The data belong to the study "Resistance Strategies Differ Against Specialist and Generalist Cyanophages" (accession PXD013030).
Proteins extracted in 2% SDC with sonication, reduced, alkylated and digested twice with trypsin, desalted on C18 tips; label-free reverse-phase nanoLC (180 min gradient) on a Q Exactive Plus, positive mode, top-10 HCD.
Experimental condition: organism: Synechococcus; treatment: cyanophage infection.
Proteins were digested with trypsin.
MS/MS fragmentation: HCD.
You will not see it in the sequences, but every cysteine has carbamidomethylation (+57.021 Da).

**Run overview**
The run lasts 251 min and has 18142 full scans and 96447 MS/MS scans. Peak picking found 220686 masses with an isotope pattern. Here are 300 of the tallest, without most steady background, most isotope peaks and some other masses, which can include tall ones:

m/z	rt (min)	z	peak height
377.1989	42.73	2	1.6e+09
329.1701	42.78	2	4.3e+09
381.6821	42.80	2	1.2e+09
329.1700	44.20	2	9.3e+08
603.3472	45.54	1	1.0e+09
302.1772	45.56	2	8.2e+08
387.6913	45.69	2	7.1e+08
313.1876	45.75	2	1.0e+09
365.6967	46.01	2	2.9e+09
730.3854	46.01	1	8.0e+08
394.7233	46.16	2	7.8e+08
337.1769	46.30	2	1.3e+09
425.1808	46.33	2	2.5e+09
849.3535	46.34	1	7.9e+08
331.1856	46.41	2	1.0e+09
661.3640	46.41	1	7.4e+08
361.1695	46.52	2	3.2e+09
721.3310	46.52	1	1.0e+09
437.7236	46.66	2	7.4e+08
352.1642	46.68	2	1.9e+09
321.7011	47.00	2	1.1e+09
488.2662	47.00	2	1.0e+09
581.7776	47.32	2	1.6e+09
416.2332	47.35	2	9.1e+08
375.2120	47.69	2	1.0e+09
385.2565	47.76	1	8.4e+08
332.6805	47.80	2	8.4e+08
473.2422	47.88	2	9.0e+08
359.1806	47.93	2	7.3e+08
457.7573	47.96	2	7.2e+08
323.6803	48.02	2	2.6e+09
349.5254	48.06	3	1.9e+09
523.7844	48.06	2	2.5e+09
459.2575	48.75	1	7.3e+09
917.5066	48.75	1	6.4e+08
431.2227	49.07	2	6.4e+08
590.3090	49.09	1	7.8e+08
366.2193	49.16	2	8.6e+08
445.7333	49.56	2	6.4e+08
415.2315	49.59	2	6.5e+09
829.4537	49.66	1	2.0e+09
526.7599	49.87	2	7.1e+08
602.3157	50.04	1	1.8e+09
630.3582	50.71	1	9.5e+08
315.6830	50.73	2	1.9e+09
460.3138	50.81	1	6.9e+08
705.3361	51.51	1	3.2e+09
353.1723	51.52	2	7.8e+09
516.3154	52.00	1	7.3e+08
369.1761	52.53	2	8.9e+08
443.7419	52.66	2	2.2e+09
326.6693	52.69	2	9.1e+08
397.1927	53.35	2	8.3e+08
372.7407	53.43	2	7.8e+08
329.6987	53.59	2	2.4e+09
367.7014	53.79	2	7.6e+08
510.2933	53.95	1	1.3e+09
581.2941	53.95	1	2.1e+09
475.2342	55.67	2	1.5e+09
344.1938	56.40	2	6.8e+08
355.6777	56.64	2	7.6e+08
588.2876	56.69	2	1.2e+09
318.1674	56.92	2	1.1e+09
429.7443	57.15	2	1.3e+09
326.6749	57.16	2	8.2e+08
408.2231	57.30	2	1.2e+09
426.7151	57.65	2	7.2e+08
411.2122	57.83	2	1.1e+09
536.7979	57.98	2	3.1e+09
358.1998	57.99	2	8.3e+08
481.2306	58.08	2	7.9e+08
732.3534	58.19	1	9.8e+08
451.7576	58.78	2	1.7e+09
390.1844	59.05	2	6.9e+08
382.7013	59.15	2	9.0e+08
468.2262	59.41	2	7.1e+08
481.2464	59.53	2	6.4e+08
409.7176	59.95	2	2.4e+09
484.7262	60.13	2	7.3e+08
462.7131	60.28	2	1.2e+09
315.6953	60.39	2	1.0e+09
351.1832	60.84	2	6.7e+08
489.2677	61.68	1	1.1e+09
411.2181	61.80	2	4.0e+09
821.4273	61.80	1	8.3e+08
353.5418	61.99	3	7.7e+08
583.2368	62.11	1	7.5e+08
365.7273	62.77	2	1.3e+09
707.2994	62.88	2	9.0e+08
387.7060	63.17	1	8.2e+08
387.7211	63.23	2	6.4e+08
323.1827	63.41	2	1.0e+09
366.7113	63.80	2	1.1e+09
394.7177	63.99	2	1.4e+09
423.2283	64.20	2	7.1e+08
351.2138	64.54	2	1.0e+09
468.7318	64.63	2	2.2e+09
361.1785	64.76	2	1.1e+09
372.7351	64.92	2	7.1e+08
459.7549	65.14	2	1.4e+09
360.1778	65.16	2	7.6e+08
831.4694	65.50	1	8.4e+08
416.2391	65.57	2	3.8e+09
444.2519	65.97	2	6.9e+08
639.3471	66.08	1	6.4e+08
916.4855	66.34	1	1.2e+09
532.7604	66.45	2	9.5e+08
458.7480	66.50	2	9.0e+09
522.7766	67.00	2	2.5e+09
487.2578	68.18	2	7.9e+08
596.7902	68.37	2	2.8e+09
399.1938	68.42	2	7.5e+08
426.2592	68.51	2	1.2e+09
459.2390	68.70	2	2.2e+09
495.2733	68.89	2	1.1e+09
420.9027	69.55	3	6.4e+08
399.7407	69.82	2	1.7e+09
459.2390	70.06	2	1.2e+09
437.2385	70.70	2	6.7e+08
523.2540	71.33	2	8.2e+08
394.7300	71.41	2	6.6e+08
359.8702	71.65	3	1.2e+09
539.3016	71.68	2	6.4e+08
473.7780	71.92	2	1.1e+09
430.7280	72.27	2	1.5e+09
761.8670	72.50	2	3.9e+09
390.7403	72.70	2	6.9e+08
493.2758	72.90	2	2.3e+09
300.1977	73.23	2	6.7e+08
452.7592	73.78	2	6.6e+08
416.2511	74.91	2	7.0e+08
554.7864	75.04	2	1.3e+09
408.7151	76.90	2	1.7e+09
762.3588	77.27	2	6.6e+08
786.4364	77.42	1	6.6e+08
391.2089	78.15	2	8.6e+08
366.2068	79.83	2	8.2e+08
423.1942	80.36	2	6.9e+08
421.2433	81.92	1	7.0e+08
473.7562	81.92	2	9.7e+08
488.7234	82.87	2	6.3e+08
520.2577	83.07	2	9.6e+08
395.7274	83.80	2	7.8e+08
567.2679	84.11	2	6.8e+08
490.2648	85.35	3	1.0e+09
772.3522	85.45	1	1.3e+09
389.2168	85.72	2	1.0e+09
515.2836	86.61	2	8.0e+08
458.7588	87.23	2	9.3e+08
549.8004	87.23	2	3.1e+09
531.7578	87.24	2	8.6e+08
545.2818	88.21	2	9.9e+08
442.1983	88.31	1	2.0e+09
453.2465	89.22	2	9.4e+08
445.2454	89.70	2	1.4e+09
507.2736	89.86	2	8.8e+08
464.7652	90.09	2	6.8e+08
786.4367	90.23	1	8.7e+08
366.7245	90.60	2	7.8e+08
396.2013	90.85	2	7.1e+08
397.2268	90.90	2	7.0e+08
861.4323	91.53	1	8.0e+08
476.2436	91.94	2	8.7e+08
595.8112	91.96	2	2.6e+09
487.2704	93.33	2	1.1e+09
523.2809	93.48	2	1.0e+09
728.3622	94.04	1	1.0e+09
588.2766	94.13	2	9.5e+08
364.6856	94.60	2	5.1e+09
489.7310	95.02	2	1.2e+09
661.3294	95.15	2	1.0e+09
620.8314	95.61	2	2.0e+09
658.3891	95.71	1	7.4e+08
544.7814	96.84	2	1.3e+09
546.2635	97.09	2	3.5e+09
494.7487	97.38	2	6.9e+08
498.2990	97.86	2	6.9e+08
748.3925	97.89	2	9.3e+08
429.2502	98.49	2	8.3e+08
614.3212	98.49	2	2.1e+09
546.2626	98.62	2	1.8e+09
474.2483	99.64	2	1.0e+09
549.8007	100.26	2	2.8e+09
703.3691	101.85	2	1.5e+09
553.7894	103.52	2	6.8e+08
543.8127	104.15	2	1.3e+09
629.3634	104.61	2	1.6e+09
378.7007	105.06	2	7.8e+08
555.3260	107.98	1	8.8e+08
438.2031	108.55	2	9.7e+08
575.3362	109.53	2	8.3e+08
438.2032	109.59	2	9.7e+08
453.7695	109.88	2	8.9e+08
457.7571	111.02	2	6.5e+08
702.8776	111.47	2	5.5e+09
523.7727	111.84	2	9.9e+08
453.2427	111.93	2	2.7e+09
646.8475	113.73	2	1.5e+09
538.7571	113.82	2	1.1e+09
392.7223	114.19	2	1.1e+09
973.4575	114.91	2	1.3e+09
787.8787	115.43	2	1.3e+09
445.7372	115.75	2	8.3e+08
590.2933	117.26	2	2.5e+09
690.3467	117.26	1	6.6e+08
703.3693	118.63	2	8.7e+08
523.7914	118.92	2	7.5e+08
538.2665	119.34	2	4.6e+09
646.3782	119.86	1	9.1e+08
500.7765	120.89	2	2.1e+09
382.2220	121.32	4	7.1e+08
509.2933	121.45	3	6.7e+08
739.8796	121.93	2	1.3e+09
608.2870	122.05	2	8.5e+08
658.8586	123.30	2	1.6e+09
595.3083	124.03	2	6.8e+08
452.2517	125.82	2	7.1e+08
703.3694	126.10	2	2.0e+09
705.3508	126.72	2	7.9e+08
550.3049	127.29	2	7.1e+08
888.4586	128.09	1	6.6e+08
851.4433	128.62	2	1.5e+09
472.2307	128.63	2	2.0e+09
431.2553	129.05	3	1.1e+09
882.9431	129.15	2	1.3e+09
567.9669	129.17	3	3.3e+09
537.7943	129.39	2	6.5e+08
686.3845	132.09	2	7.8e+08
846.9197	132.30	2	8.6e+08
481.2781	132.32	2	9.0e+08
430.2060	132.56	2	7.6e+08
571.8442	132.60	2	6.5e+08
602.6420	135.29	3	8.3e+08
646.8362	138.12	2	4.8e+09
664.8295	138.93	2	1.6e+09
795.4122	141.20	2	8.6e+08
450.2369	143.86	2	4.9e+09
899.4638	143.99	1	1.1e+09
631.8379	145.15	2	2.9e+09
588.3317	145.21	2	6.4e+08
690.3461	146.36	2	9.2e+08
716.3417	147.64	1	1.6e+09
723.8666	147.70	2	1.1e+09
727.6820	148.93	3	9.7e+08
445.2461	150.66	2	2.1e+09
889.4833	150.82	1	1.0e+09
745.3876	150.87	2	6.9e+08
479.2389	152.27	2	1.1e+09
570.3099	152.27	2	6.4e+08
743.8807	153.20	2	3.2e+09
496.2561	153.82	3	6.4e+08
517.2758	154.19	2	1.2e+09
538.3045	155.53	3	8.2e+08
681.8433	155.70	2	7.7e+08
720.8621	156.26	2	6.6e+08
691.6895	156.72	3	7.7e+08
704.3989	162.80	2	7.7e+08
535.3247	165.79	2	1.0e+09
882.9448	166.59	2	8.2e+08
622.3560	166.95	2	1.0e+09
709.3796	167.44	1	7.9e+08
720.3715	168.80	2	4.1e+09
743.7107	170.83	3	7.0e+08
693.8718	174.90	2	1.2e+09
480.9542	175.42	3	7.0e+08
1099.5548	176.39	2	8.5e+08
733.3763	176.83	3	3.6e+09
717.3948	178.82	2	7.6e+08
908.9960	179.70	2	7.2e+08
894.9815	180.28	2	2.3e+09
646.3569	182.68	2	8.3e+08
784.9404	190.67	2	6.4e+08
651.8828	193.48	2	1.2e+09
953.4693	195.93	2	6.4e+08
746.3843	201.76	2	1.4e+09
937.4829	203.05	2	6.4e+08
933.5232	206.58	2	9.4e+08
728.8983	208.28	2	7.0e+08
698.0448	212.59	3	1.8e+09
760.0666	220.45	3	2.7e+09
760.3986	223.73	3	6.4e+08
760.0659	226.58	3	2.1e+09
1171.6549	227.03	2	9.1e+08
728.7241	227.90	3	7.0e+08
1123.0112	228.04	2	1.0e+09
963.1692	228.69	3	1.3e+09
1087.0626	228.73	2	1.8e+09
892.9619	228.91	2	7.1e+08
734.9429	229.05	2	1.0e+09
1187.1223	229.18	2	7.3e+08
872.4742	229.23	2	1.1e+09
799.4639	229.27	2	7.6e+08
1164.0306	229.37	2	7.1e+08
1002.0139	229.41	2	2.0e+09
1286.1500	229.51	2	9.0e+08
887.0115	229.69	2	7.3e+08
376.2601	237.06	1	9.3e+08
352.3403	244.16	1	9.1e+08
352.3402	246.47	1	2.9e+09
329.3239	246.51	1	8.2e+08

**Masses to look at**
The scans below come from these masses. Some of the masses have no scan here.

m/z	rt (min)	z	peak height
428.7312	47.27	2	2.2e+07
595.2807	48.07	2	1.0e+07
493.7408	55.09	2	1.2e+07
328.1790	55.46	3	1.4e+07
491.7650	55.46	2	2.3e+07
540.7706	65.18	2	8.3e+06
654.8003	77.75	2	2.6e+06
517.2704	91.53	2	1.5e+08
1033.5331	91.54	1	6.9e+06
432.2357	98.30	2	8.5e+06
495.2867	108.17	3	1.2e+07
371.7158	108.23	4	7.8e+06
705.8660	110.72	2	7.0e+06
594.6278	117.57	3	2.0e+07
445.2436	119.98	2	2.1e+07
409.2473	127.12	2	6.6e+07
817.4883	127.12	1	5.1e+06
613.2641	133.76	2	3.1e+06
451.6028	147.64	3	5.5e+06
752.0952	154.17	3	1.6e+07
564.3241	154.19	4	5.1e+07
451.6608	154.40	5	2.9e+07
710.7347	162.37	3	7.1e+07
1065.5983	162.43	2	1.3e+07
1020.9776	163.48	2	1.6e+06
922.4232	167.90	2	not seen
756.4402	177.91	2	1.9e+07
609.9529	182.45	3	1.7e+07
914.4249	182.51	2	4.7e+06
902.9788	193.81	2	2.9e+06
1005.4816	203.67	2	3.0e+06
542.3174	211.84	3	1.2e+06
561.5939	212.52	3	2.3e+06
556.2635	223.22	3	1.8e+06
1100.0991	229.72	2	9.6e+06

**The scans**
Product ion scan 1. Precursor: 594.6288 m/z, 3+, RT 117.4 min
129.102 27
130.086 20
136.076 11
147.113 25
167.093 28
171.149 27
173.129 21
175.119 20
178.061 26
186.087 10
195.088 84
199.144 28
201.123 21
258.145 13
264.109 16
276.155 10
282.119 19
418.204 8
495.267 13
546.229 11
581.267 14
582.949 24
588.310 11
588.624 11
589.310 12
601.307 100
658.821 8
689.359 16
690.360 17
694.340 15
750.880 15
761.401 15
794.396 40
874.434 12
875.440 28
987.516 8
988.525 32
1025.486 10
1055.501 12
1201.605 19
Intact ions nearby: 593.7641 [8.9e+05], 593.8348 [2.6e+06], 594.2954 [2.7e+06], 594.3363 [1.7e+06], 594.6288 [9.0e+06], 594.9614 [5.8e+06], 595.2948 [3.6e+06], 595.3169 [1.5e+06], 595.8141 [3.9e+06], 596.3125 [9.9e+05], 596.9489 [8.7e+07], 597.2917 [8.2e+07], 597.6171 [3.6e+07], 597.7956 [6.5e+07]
Ranked matches:
1. GHSLADPDE(+14.02)LRSAE(+14.02)EK (very low)
2. GHSLADPDELR(+14.02)SAE(+14.02)EK (very low)
3. GHSLADPDE(+14.02)LR(+14.02)SAEEK (very low)
4. GHSLADPD(+14.02)ELRSAE(+14.02)EK (very low)
Fragment annotation (first sequence):
* 129.102 = y1-H2O
* 130.086 = y1-NH3
* 147.113 = y1
* 167.093 = a2
* 173.129 = int. SL-CO
* 195.088 = b2
* 201.123 = int. SL
* 258.145 = y2-H2O
* 264.109 = b3-H2O
* 276.155 = y2
* 282.119 = b3
* 495.267 = y8++
* 581.267 = b6
* 588.624 = parent-H2O+++
* 601.307 = y10++
* 658.821 = y11++
* 694.340 = y12++
* 750.880 = y13++
* 794.396 = y14++
* 1201.605 = y10

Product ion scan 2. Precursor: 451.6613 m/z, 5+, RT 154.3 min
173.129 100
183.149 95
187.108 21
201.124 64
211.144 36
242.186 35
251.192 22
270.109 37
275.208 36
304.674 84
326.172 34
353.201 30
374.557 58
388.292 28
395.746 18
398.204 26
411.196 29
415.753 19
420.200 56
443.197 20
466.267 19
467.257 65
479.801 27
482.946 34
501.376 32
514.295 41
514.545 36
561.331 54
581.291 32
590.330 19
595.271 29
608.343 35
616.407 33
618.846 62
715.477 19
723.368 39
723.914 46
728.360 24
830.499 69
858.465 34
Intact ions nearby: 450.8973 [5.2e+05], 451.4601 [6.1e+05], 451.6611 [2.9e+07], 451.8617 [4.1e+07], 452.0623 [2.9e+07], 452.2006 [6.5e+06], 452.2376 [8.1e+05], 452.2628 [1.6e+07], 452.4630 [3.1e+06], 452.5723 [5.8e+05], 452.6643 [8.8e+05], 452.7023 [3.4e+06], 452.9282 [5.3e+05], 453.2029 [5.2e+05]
Ranked matches:
1. LSPIKPGDPIDYKDVDLLKK (very high)
Fragment annotation:
* 173.129 = a2
* 183.149 = int. PI-CO
* 201.124 = b2
* 211.144 = int. PI
* 242.186 = int. IK
* 251.192 = y4++
* 270.109 = int. PGD
* 275.208 = y2
* 326.172 = int. DPI
* 374.557 = y9+++
* 388.292 = y3
* 398.204 = int. KPGD
* 415.753 = y7++
* 479.801 = y8++
* 482.946 = y12+++
* 501.376 = y4
* 561.331 = y9++
* 595.271 = int. PGDPID
* 608.343 = int. PIKPGD
* 616.407 = y5
* 618.846 = y10++
* 715.477 = y6
* 723.914 = y12++
* 830.499 = y7
* 858.465 = y15++

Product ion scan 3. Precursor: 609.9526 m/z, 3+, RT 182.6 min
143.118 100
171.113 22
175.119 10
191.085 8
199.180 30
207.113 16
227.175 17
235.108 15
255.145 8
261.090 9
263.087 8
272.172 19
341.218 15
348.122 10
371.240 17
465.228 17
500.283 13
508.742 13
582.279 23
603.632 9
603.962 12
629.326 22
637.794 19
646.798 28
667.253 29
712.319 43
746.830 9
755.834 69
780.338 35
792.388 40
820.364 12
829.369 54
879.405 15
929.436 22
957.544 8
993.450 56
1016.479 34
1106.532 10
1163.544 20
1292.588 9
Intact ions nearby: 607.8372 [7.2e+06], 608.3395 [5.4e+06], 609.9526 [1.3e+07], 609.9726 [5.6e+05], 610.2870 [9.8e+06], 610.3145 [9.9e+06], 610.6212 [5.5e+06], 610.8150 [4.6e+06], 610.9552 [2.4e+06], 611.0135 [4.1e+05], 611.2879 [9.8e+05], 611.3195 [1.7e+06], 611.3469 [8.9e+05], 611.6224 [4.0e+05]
Ranked matches:
1. GIFSMEFSHYEEVPR (very high)
Fragment annotation:
* 143.118 = a2
* 171.113 = b2
* 175.119 = y1
* 207.113 = int. FS-CO
* 235.108 = int. FS
* 255.145 = y2-NH3
* 261.090 = int. ME
* 272.172 = y2
* 348.122 = int. SME
* 371.240 = y3
* 465.228 = y7++
* 500.283 = y4
* 508.742 = y8++
* 582.279 = y9++
* 629.326 = y5
* 637.794 = y10-H2O++
* 646.798 = y10++
* 712.319 = y11++
* 746.830 = y12-H2O++
* 755.834 = y12++
* 792.388 = y6
* 820.364 = y13-H2O++
* 829.369 = y13++
* 1016.479 = y8
* 1163.544 = y9
* 1292.588 = y10

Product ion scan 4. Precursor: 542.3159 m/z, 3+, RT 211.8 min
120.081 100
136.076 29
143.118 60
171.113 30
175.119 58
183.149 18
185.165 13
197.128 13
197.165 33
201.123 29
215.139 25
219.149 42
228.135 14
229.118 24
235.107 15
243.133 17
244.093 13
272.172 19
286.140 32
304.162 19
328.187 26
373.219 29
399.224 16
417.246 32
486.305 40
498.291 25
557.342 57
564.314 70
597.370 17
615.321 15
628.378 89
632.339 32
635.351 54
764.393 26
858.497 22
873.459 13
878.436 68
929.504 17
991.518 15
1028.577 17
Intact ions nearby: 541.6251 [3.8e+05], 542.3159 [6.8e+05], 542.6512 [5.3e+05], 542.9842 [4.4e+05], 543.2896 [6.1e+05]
Ranked matches:
1. AVDIVVVDSVAALTPR (moderate)
2. AVDLVVVDSVAALTPR (very low)
Fragment annotation (first sequence):
* 143.118 = a2
* 171.113 = b2
* 175.119 = y1
* 197.128 = int. LT-H2O
* 201.123 = int. DI-CO
* 215.139 = int. LT
* 229.118 = int. DI
* 272.172 = y2
* 286.140 = b3
* 328.187 = int. VDI
* 373.219 = y3
* 399.224 = b4
* 486.305 = y4
* 498.291 = b5
* 557.342 = y5
* 628.378 = y6
* 929.504 = y9
* 1028.577 = y10

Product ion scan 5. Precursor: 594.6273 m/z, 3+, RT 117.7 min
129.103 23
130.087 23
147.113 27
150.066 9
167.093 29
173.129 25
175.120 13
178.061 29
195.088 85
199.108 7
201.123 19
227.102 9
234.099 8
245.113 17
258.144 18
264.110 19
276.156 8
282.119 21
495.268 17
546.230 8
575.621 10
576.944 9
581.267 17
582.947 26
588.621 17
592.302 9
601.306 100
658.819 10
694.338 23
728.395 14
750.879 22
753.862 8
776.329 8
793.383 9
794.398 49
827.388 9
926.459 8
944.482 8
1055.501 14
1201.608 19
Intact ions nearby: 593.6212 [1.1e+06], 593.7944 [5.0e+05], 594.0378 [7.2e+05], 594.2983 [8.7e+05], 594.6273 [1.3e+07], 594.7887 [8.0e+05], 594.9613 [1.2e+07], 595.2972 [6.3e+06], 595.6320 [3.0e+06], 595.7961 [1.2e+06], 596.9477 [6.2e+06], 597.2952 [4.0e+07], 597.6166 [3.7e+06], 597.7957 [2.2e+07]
Ranked matches:
1. GHSLADPDE(+14.02)LRSAE(+14.02)EK (very low)
2. GHSLADPDE(+14.02)LR(+14.02)SAEEK (very low)
3. GHSLADPDELR(+14.02)SAE(+14.02)EK (very low)
Fragment annotation (first sequence):
* 129.103 = y1-H2O
* 130.087 = y1-NH3
* 147.113 = y1
* 167.093 = a2
* 173.129 = int. SL-CO
* 195.088 = b2
* 201.123 = int. SL
* 258.144 = y2-H2O
* 264.110 = b3-H2O
* 276.156 = y2
* 282.119 = b3
* 495.268 = y8++
* 575.621 = y15+++
* 581.267 = b6
* 588.621 = parent-H2O+++
* 592.302 = y10-H2O++
* 601.306 = y10++
* 658.819 = y11++
* 694.338 = y12++
* 750.879 = y13++
* 753.862 = b14++
* 794.398 = y14++
* 1201.608 = y10

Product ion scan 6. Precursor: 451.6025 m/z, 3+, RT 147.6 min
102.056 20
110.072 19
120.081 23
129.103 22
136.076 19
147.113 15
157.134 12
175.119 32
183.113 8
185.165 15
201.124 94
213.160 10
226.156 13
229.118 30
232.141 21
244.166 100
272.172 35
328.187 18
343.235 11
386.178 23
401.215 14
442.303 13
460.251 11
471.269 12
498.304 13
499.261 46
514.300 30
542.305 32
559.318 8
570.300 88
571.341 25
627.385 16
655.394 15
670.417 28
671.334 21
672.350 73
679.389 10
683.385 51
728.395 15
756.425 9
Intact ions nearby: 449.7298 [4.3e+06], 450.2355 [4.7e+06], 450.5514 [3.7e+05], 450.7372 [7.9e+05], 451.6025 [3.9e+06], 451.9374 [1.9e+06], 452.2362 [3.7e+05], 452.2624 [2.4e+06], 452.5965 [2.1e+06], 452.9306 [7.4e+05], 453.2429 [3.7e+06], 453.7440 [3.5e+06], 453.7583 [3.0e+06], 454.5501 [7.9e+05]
Ranked matches:
1. RGDGLALVEVVPK (low)
2. RGDGLAIVEVVPK (very low)
Fragment annotation (first sequence):
* 102.056 = Imm-E
* 129.103 = y1-H2O
* 147.113 = y1
* 226.156 = y2-H2O
* 244.166 = y2
* 328.187 = int. VEV
* 343.235 = y3
* 386.178 = b4
* 442.303 = y4
* 471.269 = a5
* 499.261 = b5
* 542.305 = a6
* 570.300 = b6
* 571.341 = y5
* 655.394 = a7
* 670.417 = y6
* 683.385 = b7
Apparently also in the isolation window: KGAAGITELLEPR (3+), giving y1 175.119, y2 272.172, y3 401.215, b6 498.304, y4 514.300, y5 627.385, b8 728.395, y6 756.425

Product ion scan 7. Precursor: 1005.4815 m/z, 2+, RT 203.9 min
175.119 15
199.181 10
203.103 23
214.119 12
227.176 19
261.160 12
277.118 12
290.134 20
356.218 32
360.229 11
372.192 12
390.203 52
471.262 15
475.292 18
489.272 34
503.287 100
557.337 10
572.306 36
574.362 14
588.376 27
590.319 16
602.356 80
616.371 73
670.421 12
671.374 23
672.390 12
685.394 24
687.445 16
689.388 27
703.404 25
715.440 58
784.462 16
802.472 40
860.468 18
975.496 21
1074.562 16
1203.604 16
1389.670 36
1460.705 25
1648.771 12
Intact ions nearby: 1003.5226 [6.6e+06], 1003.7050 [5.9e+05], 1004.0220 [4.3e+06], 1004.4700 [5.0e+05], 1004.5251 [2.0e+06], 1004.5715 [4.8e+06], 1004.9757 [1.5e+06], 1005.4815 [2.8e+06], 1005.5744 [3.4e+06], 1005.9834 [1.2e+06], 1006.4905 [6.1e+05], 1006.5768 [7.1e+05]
Ranked matches:
1. AAAFGMAGEEVDGMDVLAVR via the M+1 peak (high)
Fragment annotation:
* 175.119 = y1
* 214.119 = b3
* 860.468 = y8
* 975.496 = y9
* 1074.562 = y10
* 1203.604 = y11
* 1389.670 = y13
* 1460.705 = y14
* 1648.771 = y16

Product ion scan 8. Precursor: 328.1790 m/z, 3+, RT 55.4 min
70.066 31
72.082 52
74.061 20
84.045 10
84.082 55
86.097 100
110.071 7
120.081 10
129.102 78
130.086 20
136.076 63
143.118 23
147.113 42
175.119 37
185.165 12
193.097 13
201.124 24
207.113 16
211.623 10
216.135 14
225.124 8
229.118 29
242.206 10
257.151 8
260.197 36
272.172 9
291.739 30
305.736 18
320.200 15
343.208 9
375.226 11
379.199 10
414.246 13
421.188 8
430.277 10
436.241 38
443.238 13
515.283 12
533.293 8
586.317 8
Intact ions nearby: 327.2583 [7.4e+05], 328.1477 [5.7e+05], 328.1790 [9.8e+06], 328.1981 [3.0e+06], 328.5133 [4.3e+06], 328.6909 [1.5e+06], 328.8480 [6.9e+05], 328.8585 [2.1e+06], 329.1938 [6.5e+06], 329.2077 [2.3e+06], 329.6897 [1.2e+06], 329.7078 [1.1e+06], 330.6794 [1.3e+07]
Ranked matches:
1. SKYAGTDIK (very high)
Fragment annotation:
* 74.061 = y1++
* 84.082 = Imm-K-NH3
* 86.097 = Imm-L/I
* 129.102 = y1-H2O
* 130.086 = y1-NH3
* 136.076 = Imm-Y
* 147.113 = y1
* 216.135 = b2
* 260.197 = y2
* 375.226 = y3
* 379.199 = b3
* 515.283 = y5-H2O
* 533.293 = y5
* 586.317 = y6-H2O

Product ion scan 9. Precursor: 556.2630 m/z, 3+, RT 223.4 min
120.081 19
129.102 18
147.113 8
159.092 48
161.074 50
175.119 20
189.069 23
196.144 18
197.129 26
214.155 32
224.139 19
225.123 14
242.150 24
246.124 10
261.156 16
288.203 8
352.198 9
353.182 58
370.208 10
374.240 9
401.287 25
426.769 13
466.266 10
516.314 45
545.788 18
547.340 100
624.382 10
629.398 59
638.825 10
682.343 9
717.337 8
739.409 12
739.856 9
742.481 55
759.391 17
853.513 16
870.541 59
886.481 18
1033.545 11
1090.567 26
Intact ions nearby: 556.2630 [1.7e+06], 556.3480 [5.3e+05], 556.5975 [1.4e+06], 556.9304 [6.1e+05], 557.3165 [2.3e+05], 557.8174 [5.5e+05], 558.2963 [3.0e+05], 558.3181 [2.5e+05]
Ranked matches:
1. GMDSWGFFDHLLNK (very high)
Fragment annotation:
* 120.081 = Imm-F
* 129.102 = y1-H2O
* 147.113 = y1
* 159.092 = Imm-W
* 161.074 = a2
* 189.069 = b2
* 261.156 = y2
* 370.208 = y6++
* 374.240 = y3
* 545.788 = y9++
* 624.382 = y5
* 638.825 = y10++
* 682.343 = y11++
* 739.409 = y6
* 739.856 = y12++
* 886.481 = y7
* 1033.545 = y8
* 1090.567 = y9

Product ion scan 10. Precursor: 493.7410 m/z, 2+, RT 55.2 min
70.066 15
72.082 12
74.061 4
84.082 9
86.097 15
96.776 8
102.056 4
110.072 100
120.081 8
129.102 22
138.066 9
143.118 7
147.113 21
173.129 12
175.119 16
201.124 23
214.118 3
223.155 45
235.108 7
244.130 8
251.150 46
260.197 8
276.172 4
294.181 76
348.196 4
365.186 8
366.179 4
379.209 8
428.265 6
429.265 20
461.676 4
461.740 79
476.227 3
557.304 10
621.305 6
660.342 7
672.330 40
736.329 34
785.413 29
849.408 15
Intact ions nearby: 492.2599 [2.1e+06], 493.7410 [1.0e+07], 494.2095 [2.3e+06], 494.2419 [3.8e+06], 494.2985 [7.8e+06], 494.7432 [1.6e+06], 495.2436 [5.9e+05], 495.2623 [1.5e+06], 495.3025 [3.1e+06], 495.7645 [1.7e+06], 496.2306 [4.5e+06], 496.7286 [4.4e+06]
Ranked matches:
1. HLDEM(+15.99)VAR (very high)
Fragment annotation:
* 72.082 = Imm-V
* 86.097 = Imm-L/I
* 102.056 = Imm-E
* 110.072 = Imm-H
* 175.119 = y1
* 223.155 = a2
* 251.150 = b2
* 366.179 = b3
* 428.265 = y4-CH4SO
* 461.740 = parent-CH4SO++
* 557.304 = y5-CH4SO
* 621.305 = y5
* 672.330 = y6-CH4SO
* 736.329 = y6
* 785.413 = y7-CH4SO
* 849.408 = y7

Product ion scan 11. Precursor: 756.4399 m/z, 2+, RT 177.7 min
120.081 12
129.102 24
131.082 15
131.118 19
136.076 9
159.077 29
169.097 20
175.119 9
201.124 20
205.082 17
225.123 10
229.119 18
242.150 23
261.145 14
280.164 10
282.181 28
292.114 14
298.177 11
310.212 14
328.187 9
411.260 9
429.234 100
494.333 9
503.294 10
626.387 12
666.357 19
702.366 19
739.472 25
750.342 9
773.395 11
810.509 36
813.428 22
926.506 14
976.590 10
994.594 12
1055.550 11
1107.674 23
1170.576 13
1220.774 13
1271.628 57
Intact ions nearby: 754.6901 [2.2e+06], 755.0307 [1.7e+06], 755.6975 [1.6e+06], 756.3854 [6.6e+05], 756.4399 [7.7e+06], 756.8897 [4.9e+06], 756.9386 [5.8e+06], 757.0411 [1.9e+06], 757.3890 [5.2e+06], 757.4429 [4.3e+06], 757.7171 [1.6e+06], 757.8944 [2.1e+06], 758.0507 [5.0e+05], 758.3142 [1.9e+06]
Ranked matches:
1. STKPLVIAPSILSAD (very high)
Fragment annotation:
* 205.082 = y2
* 280.164 = int. PSI-H2O
* 282.181 = int. IAP
* 292.114 = y3
* 298.177 = int. PSI
* 310.212 = int. PLV
* 411.260 = int. PSIL
* 494.333 = int. PLVIA
* 626.387 = b6
* 702.366 = y7
* 739.472 = b7
* 810.509 = b8
* 976.590 = b10-H2O
* 994.594 = b10
* 1107.674 = b11

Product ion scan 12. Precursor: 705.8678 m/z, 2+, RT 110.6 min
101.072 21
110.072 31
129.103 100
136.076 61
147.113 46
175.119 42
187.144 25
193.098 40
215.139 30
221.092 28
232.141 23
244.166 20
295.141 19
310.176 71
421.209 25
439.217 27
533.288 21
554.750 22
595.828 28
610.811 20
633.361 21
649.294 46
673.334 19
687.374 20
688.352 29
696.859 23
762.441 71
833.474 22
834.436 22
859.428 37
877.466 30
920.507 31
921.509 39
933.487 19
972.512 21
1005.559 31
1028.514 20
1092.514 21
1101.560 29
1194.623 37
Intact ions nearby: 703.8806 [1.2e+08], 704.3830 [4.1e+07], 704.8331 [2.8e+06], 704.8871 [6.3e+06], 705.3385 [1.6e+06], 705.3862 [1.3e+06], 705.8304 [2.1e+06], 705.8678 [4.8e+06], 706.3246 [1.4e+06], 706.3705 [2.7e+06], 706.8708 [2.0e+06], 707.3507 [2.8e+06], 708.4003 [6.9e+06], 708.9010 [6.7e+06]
Ranked matches:
1. GYGQKDPLIEYK (low)
2. GYGQKDPLLEYK (very low)
Fragment annotation (first sequence):
* 101.072 = Imm-Q
* 129.103 = y1-H2O
* 136.076 = Imm-Y
* 147.113 = y1
* 193.098 = a2
* 221.092 = b2
* 310.176 = y2
* 421.209 = y3-H2O
* 439.217 = y3
* 595.828 = y10++
* 649.294 = b6
* 696.859 = parent-H2O++
* 762.441 = y6
* 859.428 = b8
* 877.466 = y7
* 972.512 = b9
* 1005.559 = y8
* 1101.560 = b10

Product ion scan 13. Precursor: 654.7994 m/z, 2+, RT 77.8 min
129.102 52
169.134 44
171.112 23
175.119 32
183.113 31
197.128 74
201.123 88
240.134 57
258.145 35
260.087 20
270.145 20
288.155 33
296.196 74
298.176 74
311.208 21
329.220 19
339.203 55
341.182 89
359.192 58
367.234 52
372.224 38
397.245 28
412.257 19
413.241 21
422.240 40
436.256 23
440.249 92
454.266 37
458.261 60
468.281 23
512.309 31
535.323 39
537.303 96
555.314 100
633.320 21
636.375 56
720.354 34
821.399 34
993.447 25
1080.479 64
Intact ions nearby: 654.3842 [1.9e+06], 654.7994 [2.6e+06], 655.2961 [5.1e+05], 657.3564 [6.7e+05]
Ranked matches:
1. EVSGDTSTLEDR (high)
Fragment annotation:
* 175.119 = y1
* 201.123 = a2
* 288.155 = a3
* 633.320 = y5
* 720.354 = y6
* 821.399 = y7
* 993.447 = y9
* 1080.479 = y10

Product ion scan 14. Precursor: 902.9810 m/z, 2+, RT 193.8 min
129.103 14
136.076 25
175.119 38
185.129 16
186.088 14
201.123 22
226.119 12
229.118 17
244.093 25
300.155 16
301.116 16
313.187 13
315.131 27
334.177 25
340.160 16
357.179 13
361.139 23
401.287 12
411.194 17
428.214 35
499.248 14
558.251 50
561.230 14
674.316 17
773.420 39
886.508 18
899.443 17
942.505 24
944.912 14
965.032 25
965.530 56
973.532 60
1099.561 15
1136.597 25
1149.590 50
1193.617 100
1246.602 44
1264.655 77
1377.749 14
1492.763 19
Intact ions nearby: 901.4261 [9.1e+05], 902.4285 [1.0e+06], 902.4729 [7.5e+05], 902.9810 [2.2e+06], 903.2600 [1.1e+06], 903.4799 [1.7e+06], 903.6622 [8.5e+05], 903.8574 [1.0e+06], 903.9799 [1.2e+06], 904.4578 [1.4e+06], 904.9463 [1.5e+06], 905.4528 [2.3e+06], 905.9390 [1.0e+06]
Ranked matches:
1. IAQDLAGYSLGEADLLR (very high)
Fragment annotation:
* 136.076 = Imm-Y
* 175.119 = y1
* 185.129 = b2
* 201.123 = int. SL
* 229.118 = int. DL
* 244.093 = int. QD
* 300.155 = int. DLA
* 313.187 = b3
* 315.131 = int. AQD
* 357.179 = int. QDL
* 401.287 = y3
* 428.214 = b4
* 773.420 = y7
* 886.508 = y8
* 973.532 = y9
* 1136.597 = y10
* 1193.617 = y11
* 1264.655 = y12
* 1377.749 = y13
* 1492.763 = y14

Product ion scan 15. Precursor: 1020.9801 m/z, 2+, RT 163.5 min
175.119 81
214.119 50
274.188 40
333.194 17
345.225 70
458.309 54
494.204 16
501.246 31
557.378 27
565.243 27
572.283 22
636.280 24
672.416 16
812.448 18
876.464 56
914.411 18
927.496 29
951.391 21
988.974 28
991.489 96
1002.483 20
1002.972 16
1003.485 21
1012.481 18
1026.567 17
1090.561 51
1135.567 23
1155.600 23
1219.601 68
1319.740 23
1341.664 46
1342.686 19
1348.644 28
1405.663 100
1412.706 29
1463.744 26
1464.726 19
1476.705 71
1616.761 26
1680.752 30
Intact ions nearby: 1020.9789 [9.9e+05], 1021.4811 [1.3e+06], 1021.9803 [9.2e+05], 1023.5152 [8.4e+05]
Ranked matches:
1. AAAFGM(+15.99)AGEEVDGM(+15.99)DVLAVR (very high)
Fragment annotation:
* 175.119 = y1
* 214.119 = b3
* 274.188 = y2
* 345.225 = y3
* 458.309 = y4
* 501.246 = b6-CH4SO
* 557.378 = y5
* 565.243 = b6
* 572.283 = b7-CH4SO
* 636.280 = b7
* 876.464 = y8
* 914.411 = y17++
* 927.496 = y9-CH4SO
* 951.391 = b10
* 988.974 = parent-CH4SO++
* 991.489 = y9
* 1090.561 = y10
* 1155.600 = y11-CH4SO
* 1219.601 = y11
* 1341.664 = y13-CH4SO
* 1348.644 = y12
* 1405.663 = y13
* 1412.706 = y14-CH4SO
* 1476.705 = y14
* 1616.761 = y16-CH4SO
* 1680.752 = y16

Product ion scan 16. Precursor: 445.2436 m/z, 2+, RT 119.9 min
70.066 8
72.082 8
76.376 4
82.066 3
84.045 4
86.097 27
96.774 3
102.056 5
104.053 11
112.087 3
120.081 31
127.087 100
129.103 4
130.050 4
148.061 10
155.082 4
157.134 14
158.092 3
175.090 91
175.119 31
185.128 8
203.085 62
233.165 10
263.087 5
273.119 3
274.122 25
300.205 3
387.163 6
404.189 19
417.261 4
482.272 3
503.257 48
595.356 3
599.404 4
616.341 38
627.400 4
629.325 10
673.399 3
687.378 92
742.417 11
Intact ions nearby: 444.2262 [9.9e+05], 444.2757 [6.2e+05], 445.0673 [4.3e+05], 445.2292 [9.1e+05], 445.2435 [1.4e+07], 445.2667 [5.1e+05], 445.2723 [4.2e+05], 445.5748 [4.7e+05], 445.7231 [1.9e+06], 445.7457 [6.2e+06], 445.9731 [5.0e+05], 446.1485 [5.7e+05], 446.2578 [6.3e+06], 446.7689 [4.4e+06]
Ranked matches:
1. FLRPLDE (low)
Fragment annotation:
* 70.066 = Imm-P
* 84.045 = Imm-E-H2O
* 86.097 = Imm-L/I
* 102.056 = Imm-E
* 112.087 = Imm-R-NH3
* 120.081 = Imm-F
* 130.050 = y1-H2O
* 148.061 = y1
* 233.165 = a2
* 263.087 = y2
* 417.261 = b3
* 599.404 = a5
* 627.400 = b5
* 629.325 = y5

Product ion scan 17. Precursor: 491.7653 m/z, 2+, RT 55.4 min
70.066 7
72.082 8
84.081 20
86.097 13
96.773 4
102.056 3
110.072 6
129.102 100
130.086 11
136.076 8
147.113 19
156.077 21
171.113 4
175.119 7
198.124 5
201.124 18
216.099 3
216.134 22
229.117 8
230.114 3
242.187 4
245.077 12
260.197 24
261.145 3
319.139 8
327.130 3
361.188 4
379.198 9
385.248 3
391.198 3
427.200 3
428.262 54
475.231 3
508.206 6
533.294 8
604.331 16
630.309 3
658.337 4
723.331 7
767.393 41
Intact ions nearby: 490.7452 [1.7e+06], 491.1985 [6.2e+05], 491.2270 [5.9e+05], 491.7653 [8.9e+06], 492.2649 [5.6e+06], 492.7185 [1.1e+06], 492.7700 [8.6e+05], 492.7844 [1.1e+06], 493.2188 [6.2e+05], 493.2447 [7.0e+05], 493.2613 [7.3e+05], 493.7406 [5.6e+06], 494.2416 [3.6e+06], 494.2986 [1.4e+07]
The same neutral mass as scan 8, at another charge and at about the same time. The peaks in common include that scan's b2, b3, y1, y2 and y5.
Ranked matches:
1. SKYAGTDIK (very high)
Fragment annotation:
* 84.081 = Imm-K-NH3
* 86.097 = Imm-L/I
* 129.102 = y1-H2O
* 130.086 = y1-NH3
* 136.076 = Imm-Y
* 147.113 = y1
* 198.124 = b2-H2O
* 216.134 = b2
* 230.114 = int. AGT
* 242.187 = y2-H2O
* 260.197 = y2
* 361.188 = b3-H2O
* 379.198 = b3
* 533.294 = y5
* 604.331 = y6
* 723.331 = b7
* 767.393 = y7

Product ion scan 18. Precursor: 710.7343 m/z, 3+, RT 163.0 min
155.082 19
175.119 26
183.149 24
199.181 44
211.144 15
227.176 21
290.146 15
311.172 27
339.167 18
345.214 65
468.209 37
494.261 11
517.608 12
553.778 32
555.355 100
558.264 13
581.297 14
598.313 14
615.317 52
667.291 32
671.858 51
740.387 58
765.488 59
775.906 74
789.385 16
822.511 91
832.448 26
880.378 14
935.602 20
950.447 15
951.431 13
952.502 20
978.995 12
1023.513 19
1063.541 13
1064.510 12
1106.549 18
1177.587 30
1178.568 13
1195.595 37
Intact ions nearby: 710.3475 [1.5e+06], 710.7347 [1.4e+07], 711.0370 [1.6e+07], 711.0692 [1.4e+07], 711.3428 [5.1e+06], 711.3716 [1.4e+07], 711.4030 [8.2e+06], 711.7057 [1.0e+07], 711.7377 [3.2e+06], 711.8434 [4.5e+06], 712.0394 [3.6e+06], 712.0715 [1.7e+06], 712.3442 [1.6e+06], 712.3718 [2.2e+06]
Ranked matches:
1. IIETADHTAATAIGPIPLPTK (high)
Fragment annotation:
* 155.082 = int. GP
* 183.149 = int. PI-CO
* 199.181 = a2
* 211.144 = int. PI
* 227.176 = b2
* 345.214 = y3
* 553.778 = b11-H2O++
* 555.355 = y5
* 765.488 = y7
* 822.511 = y8
* 935.602 = y9
* 952.502 = y19++
* 1023.513 = b10
* 1106.549 = b11-H2O
* 1177.587 = b12-H2O
* 1195.595 = b12

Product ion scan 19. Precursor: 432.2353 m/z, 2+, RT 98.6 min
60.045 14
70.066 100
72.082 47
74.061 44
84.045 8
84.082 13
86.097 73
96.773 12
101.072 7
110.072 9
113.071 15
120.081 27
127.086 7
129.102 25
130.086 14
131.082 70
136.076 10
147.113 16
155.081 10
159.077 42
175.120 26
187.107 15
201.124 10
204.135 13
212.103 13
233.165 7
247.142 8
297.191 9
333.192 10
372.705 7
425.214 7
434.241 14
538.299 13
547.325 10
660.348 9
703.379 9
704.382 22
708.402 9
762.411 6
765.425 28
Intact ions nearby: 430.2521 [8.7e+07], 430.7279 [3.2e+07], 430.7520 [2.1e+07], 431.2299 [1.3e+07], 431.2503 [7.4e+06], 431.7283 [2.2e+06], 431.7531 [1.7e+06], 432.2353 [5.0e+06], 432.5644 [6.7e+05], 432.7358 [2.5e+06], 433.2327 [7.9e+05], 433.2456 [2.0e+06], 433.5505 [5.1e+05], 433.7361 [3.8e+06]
Ranked matches:
1. TGSAITWK (very high)
Fragment annotation:
* 60.045 = Imm-S
* 74.061 = a1
* 84.082 = Imm-K-NH3
* 86.097 = Imm-L/I
* 129.102 = y1-H2O
* 130.086 = y1-NH3
* 131.082 = a2
* 147.113 = y1
* 159.077 = b2
* 333.192 = y2
* 372.705 = y7-H2O++
* 434.241 = y3
* 547.325 = y4
* 762.411 = y7

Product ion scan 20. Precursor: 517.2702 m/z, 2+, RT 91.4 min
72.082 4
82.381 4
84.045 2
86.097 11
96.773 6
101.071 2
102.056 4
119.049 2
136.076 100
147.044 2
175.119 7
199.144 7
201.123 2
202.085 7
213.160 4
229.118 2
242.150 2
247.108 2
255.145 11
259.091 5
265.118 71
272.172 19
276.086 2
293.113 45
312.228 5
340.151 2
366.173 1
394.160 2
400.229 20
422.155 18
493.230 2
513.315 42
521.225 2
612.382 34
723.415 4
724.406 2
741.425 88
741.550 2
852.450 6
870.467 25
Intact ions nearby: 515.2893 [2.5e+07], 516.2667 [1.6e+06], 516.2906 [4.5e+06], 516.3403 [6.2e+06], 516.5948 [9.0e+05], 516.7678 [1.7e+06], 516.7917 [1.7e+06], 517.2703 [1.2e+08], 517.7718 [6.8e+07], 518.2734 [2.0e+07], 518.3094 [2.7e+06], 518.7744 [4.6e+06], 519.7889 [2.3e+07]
Ranked matches:
1. YEQ(+0.98)VIQPR (very high)
Fragment annotation:
* 72.082 = Imm-V
* 84.045 = Imm-E-H2O
* 86.097 = Imm-L/I
* 101.071 = Imm-Q
* 102.056 = Imm-E
* 136.076 = Imm-Y
* 175.119 = y1
* 201.123 = int. Q(+0.98)V-CO
* 213.160 = int. VI
* 229.118 = int. Q(+0.98)V
* 242.150 = int. IQ
* 255.145 = y2-NH3
* 259.091 = int. EQ(+0.98)
* 265.118 = a2
* 272.172 = y2
* 293.113 = b2
* 394.160 = a3
* 400.229 = y3
* 422.155 = b3
* 493.230 = a4
* 513.315 = y4
* 521.225 = b4
* 612.382 = y5
* 741.425 = y6
* 852.450 = y7-H2O
* 870.467 = y7

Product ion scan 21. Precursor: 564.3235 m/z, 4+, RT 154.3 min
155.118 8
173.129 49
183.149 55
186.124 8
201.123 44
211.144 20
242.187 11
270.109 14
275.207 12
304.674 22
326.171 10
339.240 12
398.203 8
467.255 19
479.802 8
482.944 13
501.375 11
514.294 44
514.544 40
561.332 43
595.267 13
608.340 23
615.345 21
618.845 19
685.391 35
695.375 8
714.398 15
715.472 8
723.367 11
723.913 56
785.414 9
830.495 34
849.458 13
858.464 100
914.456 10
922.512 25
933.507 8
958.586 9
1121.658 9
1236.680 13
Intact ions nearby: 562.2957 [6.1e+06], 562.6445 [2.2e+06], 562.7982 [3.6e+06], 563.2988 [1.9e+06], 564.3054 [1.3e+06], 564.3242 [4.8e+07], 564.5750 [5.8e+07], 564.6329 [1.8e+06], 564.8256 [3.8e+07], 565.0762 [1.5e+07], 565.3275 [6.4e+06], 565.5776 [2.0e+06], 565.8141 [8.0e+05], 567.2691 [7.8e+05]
Same neutral mass as scan 2, at another charge and at about the same time. Recurring here: that scan's y6, y7, y8++, y9++, y10++, y12++, y12+++ and y15++.
Ranked matches:
1. LSPIKPGDPIDYKDVDLLKK (very high)
Fragment annotation:
* 173.129 = a2
* 183.149 = int. PI-CO
* 201.123 = b2
* 211.144 = int. PI
* 242.187 = int. IK
* 270.109 = int. PGD
* 275.207 = y2
* 326.171 = int. DPI
* 339.240 = int. PIK
* 398.203 = int. KPGD
* 479.802 = y8++
* 482.944 = y12+++
* 501.375 = y4
* 514.294 = y18++++
* 514.544 = y18++++ 13C
* 561.332 = y9++
* 608.340 = int. PIKPGD
* 615.345 = y16+++
* 618.845 = y10++
* 685.391 = y18+++
* 714.398 = y19+++
* 715.472 = y6
* 723.913 = y12++
* 830.495 = y7
* 849.458 = y15-H2O++
* 858.464 = y15++
* 922.512 = y16++
* 958.586 = y8
* 1121.658 = y9
* 1236.680 = y10

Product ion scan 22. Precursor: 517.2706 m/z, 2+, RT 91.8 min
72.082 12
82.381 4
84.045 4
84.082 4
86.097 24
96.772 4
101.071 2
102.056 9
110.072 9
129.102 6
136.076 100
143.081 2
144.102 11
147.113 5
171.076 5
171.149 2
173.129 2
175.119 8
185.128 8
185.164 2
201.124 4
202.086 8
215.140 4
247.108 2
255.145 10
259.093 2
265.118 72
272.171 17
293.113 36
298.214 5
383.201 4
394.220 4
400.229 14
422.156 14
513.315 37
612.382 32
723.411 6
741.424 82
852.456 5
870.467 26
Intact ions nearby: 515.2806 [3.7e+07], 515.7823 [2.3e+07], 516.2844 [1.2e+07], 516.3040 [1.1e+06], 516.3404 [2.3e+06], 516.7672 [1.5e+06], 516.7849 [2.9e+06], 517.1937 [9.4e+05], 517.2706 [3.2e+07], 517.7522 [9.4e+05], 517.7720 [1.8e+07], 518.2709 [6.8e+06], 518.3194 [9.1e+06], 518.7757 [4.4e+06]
Same precursor as scan 20 and at about the same time. Shared peaks include scan 20's b3, y1, y2, y3, y4, y5, y6 and y7.
Ranked matches:
1. YEQ(+0.98)VIQPR (very high)
Fragment annotation:
* 72.082 = Imm-V
* 84.045 = Imm-E-H2O
* 86.097 = Imm-L/I
* 101.071 = Imm-Q
* 102.056 = Imm-E
* 136.076 = Imm-Y
* 175.119 = y1
* 255.145 = y2-NH3
* 259.093 = int. EQ(+0.98)
* 265.118 = a2
* 272.171 = y2
* 293.113 = b2
* 383.201 = y3-NH3
* 400.229 = y3
* 422.156 = b3
* 513.315 = y4
* 612.382 = y5
* 741.424 = y6
* 852.456 = y7-H2O
* 870.467 = y7

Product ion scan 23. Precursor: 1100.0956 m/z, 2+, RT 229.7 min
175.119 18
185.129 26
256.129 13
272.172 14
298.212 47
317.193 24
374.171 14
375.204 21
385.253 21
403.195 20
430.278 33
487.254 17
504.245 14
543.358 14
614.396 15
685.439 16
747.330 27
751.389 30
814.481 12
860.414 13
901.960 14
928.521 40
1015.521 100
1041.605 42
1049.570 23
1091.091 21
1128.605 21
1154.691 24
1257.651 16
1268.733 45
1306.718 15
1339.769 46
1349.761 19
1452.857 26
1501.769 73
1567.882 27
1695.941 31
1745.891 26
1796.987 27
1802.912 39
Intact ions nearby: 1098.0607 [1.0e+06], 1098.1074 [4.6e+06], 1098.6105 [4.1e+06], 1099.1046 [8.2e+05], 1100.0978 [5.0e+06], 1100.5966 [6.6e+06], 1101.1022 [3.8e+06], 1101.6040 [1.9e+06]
Ranked matches:
1. TPGFTGADLANLLNEAAILAAR (very high)
Fragment annotation:
* 175.119 = y1
* 185.129 = int. LA
* 256.129 = b3
* 298.212 = int. AIL
* 317.193 = y3
* 375.204 = a4
* 403.195 = b4
* 430.278 = y4
* 504.245 = b5
* 543.358 = y5
* 614.396 = y6
* 685.439 = y7
* 747.330 = b8
* 814.481 = y8
* 860.414 = b9
* 928.521 = y9
* 1041.605 = y10
* 1049.570 = y21++
* 1091.091 = parent-H2O++
* 1154.691 = y11
* 1268.733 = y12
* 1339.769 = y13
* 1452.857 = y14
* 1567.882 = y15
* 1695.941 = y17
* 1796.987 = y18

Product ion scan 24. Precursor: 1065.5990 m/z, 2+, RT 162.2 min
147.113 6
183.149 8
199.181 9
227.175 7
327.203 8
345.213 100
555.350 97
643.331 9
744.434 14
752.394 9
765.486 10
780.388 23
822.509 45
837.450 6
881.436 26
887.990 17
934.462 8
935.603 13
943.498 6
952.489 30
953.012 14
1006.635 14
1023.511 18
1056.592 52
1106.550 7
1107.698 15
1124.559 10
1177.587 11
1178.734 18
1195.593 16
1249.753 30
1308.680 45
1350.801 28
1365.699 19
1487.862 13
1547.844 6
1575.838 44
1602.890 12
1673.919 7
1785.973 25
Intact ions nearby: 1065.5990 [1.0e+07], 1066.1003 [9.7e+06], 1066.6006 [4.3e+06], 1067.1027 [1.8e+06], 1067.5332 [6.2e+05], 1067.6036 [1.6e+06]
The same neutral mass as scan 18, at another charge. Recurring here: that scan's b2, b10, b12, y3, y5, y7 and y8.
Ranked matches:
1. IIETADHTAATAIGPIPLPTK (very high)
Fragment annotation:
* 147.113 = y1
* 199.181 = a2
* 227.175 = b2
* 327.203 = y3-H2O
* 345.213 = y3
* 555.350 = y5
* 643.331 = b6
* 744.434 = y15++
* 752.394 = a7
* 765.486 = y7
* 780.388 = b7
* 822.509 = y8
* 881.436 = b8
* 887.990 = y18++
* 934.462 = b9-H2O
* 943.498 = y19-H2O++
* 1006.635 = y10
* 1023.511 = b10
* 1056.592 = parent-H2O++
* 1106.550 = b11-H2O
* 1124.559 = b11
* 1177.587 = b12-H2O
* 1195.593 = b12
* 1249.753 = y13
* 1308.680 = b13
* 1350.801 = y14
* 1365.699 = b14
* 1487.862 = y15
* 1547.844 = a16
* 1575.838 = b16
* 1602.890 = y16
* 1673.919 = y17
* 1785.973 = b18

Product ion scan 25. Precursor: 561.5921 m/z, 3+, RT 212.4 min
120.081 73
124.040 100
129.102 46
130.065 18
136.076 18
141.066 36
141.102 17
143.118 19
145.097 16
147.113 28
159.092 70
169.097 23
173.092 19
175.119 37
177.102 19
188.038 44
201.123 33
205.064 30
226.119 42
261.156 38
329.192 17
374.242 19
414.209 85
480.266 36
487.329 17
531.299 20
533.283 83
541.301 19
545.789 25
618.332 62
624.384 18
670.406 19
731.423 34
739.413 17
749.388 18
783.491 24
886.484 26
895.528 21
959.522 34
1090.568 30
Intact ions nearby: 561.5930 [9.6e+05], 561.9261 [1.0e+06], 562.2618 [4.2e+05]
Relative to scan 9, the neutral mass is about 15.99 Da heavier. Recurring here: scan 9's y1, y2, y3, y5, y6, y7, y9 and y9++.
Ranked matches:
1. GM(+15.99)DSWGFFDHLLNK (very high)
Fragment annotation:
* 120.081 = Imm-F
* 129.102 = y1-H2O
* 141.066 = b2-CH4SO
* 147.113 = y1
* 159.092 = Imm-W
* 205.064 = b2
* 261.156 = y2
* 374.242 = y3
* 487.329 = y4
* 545.789 = y9++
* 624.384 = y5
* 739.413 = y6
* 886.484 = y7
* 1090.568 = y9

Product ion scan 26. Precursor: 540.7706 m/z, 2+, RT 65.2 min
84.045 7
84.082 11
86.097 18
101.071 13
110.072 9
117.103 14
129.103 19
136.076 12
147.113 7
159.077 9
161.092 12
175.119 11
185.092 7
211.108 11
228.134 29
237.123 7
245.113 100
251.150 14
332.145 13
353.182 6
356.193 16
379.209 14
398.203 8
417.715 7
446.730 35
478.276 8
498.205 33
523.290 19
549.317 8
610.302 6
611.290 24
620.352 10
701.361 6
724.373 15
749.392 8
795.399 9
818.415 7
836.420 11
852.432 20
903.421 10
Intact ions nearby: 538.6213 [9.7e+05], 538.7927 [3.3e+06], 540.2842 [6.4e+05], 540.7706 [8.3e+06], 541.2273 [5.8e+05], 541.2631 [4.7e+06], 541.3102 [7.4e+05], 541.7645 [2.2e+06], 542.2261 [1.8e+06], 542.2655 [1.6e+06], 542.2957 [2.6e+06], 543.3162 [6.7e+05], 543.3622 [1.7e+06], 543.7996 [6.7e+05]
Ranked matches: none found

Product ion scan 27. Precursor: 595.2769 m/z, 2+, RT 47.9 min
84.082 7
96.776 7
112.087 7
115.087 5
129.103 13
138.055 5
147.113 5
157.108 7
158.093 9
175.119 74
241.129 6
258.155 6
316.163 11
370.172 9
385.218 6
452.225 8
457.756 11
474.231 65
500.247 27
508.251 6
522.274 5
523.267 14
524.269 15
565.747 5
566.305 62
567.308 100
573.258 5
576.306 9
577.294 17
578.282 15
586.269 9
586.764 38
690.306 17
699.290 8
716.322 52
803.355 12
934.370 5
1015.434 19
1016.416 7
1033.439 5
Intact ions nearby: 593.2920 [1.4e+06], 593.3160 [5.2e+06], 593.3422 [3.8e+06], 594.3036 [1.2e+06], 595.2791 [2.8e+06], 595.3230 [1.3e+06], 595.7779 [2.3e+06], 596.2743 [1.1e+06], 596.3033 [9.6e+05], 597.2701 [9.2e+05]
Ranked matches:
1. RVEDTDSPDR (very high)
Fragment annotation:
* 112.087 = Imm-R-NH3
* 157.108 = y1-H2O
* 158.093 = y1-NH3
* 175.119 = y1
* 370.172 = y3-NH3
* 385.218 = b3
* 474.231 = y4
* 500.247 = b4
* 586.269 = parent-H2O++
* 586.764 = parent-NH3++
* 690.306 = y6
* 699.290 = b6-NH3
* 716.322 = b6
* 803.355 = b7
* 934.370 = y8
* 1015.434 = b9
* 1016.416 = y9-NH3
* 1033.439 = y9

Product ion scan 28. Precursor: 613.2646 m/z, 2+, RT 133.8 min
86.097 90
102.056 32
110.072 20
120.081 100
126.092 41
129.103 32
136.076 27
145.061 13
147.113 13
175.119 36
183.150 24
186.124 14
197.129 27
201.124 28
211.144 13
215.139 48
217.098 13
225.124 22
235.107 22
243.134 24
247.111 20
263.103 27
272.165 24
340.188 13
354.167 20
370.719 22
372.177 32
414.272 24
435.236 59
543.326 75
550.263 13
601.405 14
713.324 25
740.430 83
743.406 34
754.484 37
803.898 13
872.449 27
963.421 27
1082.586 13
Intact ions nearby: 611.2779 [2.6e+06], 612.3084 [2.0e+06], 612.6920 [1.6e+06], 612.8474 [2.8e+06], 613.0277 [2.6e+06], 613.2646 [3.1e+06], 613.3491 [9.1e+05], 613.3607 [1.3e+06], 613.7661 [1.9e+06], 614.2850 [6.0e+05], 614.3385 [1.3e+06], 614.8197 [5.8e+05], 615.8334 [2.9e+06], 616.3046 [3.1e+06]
Ranked matches:
1. FDSYYDPYR (very high)
Fragment annotation:
* 120.081 = Imm-F
* 136.076 = Imm-Y
* 175.119 = y1
* 235.107 = a2
* 263.103 = b2
* 435.236 = y3
* 550.263 = y4
* 713.324 = y5
* 963.421 = y7

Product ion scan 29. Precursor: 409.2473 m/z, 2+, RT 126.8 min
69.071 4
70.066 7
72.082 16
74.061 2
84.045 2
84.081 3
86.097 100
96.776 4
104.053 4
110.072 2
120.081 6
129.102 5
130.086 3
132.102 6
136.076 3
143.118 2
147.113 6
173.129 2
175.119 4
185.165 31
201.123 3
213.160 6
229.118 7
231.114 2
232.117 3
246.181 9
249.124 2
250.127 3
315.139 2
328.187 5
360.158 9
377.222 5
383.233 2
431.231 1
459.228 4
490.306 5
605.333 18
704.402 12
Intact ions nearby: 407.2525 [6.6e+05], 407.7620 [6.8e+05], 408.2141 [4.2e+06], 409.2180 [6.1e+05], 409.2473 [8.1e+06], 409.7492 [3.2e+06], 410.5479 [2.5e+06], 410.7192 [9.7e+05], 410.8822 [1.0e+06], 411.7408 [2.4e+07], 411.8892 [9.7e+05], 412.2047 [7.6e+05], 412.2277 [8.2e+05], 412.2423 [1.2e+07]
Ranked matches:
1. IVDLMVK (very high)
Fragment annotation:
* 72.082 = Imm-V
* 84.081 = Imm-K-NH3
* 86.097 = Imm-L/I
* 104.053 = Imm-M
* 129.102 = y1-H2O
* 130.086 = y1-NH3
* 147.113 = y1
* 185.165 = a2
* 201.123 = int. DL-CO
* 213.160 = b2
* 229.118 = int. DL
* 246.181 = y2
* 328.187 = b3
* 360.158 = int. DLM
* 377.222 = y3
* 459.228 = int. VDLM
* 490.306 = y4
* 605.333 = y5
* 704.402 = y6

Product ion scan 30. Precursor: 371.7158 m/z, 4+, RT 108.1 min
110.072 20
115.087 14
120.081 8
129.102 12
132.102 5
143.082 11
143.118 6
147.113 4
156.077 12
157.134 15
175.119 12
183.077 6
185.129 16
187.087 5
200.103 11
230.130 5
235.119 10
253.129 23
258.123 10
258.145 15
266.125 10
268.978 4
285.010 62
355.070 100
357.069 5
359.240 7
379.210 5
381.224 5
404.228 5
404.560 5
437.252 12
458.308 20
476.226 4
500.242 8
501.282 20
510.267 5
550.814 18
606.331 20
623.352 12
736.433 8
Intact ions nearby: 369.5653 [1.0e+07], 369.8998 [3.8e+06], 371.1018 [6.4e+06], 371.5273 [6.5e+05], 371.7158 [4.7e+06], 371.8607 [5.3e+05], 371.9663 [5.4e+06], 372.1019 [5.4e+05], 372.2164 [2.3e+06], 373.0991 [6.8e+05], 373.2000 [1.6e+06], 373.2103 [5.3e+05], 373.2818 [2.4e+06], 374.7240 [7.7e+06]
Ranked matches:
1. LAAQVGAHLLEKPH (very high)
Fragment annotation:
* 110.072 = Imm-H
* 156.077 = y1
* 157.134 = a2
* 185.129 = b2
* 235.119 = y2-H2O
* 253.129 = y2
* 266.125 = int. GAH
* 379.210 = int. GAHL
* 381.224 = y3
* 437.252 = y7++
* 501.282 = y9++
* 510.267 = y4
* 550.814 = y10++
* 606.331 = y5-NH3
* 623.352 = y5
* 736.433 = y6

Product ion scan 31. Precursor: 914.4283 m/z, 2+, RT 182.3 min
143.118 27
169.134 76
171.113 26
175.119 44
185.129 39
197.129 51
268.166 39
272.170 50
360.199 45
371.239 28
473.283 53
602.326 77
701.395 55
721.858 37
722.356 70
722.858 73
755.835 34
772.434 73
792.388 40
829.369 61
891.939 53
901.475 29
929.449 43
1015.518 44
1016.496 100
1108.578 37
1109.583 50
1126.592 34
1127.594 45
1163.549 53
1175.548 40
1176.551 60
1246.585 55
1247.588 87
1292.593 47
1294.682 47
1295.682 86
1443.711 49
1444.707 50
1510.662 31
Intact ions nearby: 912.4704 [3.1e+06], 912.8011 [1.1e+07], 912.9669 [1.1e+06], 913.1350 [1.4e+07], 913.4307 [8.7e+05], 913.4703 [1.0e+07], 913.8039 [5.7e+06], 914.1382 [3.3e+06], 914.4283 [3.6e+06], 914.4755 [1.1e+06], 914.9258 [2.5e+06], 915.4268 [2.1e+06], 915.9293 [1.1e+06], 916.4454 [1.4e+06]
The same neutral mass as scan 3, at another charge and at about the same time. The peaks in common include scan 3's y1, y2, y3, y6, y9, y10, y12++ and y13++.
Ranked matches:
1. GIFSMEFSHYEEVPR (very high)
Fragment annotation:
* 143.118 = a2
* 171.113 = b2
* 175.119 = y1
* 272.170 = y2
* 371.239 = y3
* 755.835 = y12++
* 792.388 = y6
* 829.369 = y13++
* 929.449 = y7
* 1163.549 = y9
* 1292.593 = y10
* 1510.662 = y12

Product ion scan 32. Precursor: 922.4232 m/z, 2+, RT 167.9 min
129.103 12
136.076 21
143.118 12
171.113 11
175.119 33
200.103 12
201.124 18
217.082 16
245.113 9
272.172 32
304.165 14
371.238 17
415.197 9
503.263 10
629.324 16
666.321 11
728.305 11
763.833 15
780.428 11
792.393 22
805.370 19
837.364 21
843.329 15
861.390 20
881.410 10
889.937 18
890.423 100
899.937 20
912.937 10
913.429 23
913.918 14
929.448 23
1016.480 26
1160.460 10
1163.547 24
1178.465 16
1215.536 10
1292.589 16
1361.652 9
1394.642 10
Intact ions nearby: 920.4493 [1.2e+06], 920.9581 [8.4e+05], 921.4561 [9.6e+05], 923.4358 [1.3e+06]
Against scan 31, this peptide measures about 15.99 Da heavier. Shared peaks include that scan's b2, y1, y2, y3, y6, y7, y9 and y10. Shifted by that mass, divided by the ion's charge: that scan's y12++ to 763.833, y13++ to 837.364.
Ranked matches:
1. GIFSM(+15.99)EFSHYEEVPR (very high)
Fragment annotation:
* 136.076 = Imm-Y
* 143.118 = a2
* 171.113 = b2
* 175.119 = y1
* 272.172 = y2
* 371.238 = y3
* 629.324 = y5
* 728.305 = b12-H2O++
* 763.833 = y12++
* 792.393 = y6
* 805.370 = y13-CH4SO++
* 837.364 = y13++
* 890.423 = parent-CH4SO++
* 913.918 = parent-NH3++
* 929.448 = y7
* 1016.480 = y8
* 1163.547 = y9
* 1292.589 = y10

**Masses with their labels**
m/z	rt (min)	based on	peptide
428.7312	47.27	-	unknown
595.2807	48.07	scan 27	RVEDTDSPDR
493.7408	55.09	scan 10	HLDEM(+15.99)VAR
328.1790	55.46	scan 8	SKYAGTDIK
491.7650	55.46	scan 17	SKYAGTDIK
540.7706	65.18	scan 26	unknown
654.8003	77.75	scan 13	EVSGDTSTLEDR
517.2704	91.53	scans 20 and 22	YEQ(+0.98)VIQPR
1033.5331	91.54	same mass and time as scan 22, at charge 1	YEQ(+0.98)VIQPR
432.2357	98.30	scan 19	TGSAITWK
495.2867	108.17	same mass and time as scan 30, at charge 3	LAAQVGAHLLEKPH
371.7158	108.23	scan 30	LAAQVGAHLLEKPH
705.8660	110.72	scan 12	GYGQKDPLIEYK (I or L uncertain)
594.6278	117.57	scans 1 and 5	GHSLADPDE(+14.02)LRSAE(+14.02)EK (only a guess)
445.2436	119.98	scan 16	FLRPLDE (uncertain)
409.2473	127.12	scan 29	IVDLMVK
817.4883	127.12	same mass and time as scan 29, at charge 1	IVDLMVK
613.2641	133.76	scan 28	FDSYYDPYR
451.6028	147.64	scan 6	RGDGLALVEVVPK (I or L uncertain)
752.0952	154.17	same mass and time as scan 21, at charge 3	LSPIKPGDPIDYKDVDLLKK
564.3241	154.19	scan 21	LSPIKPGDPIDYKDVDLLKK
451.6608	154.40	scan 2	LSPIKPGDPIDYKDVDLLKK
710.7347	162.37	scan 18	IIETADHTAATAIGPIPLPTK
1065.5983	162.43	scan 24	IIETADHTAATAIGPIPLPTK
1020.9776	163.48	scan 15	AAAFGM(+15.99)AGEEVDGM(+15.99)DVLAVR
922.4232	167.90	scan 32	GIFSM(+15.99)EFSHYEEVPR
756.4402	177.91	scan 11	STKPLVIAPSILSAD
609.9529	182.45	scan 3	GIFSMEFSHYEEVPR
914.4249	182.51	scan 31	GIFSMEFSHYEEVPR
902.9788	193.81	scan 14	IAQDLAGYSLGEADLLR
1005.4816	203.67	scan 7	AAAFGMAGEEVDGMDVLAVR via the M+1 peak
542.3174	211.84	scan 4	AVDIVVVDSVAALTPR (I or L uncertain)
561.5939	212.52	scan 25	GM(+15.99)DSWGFFDHLLNK
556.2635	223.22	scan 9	GMDSWGFFDHLLNK
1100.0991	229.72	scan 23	TPGFTGADLANLLNEAAILAAR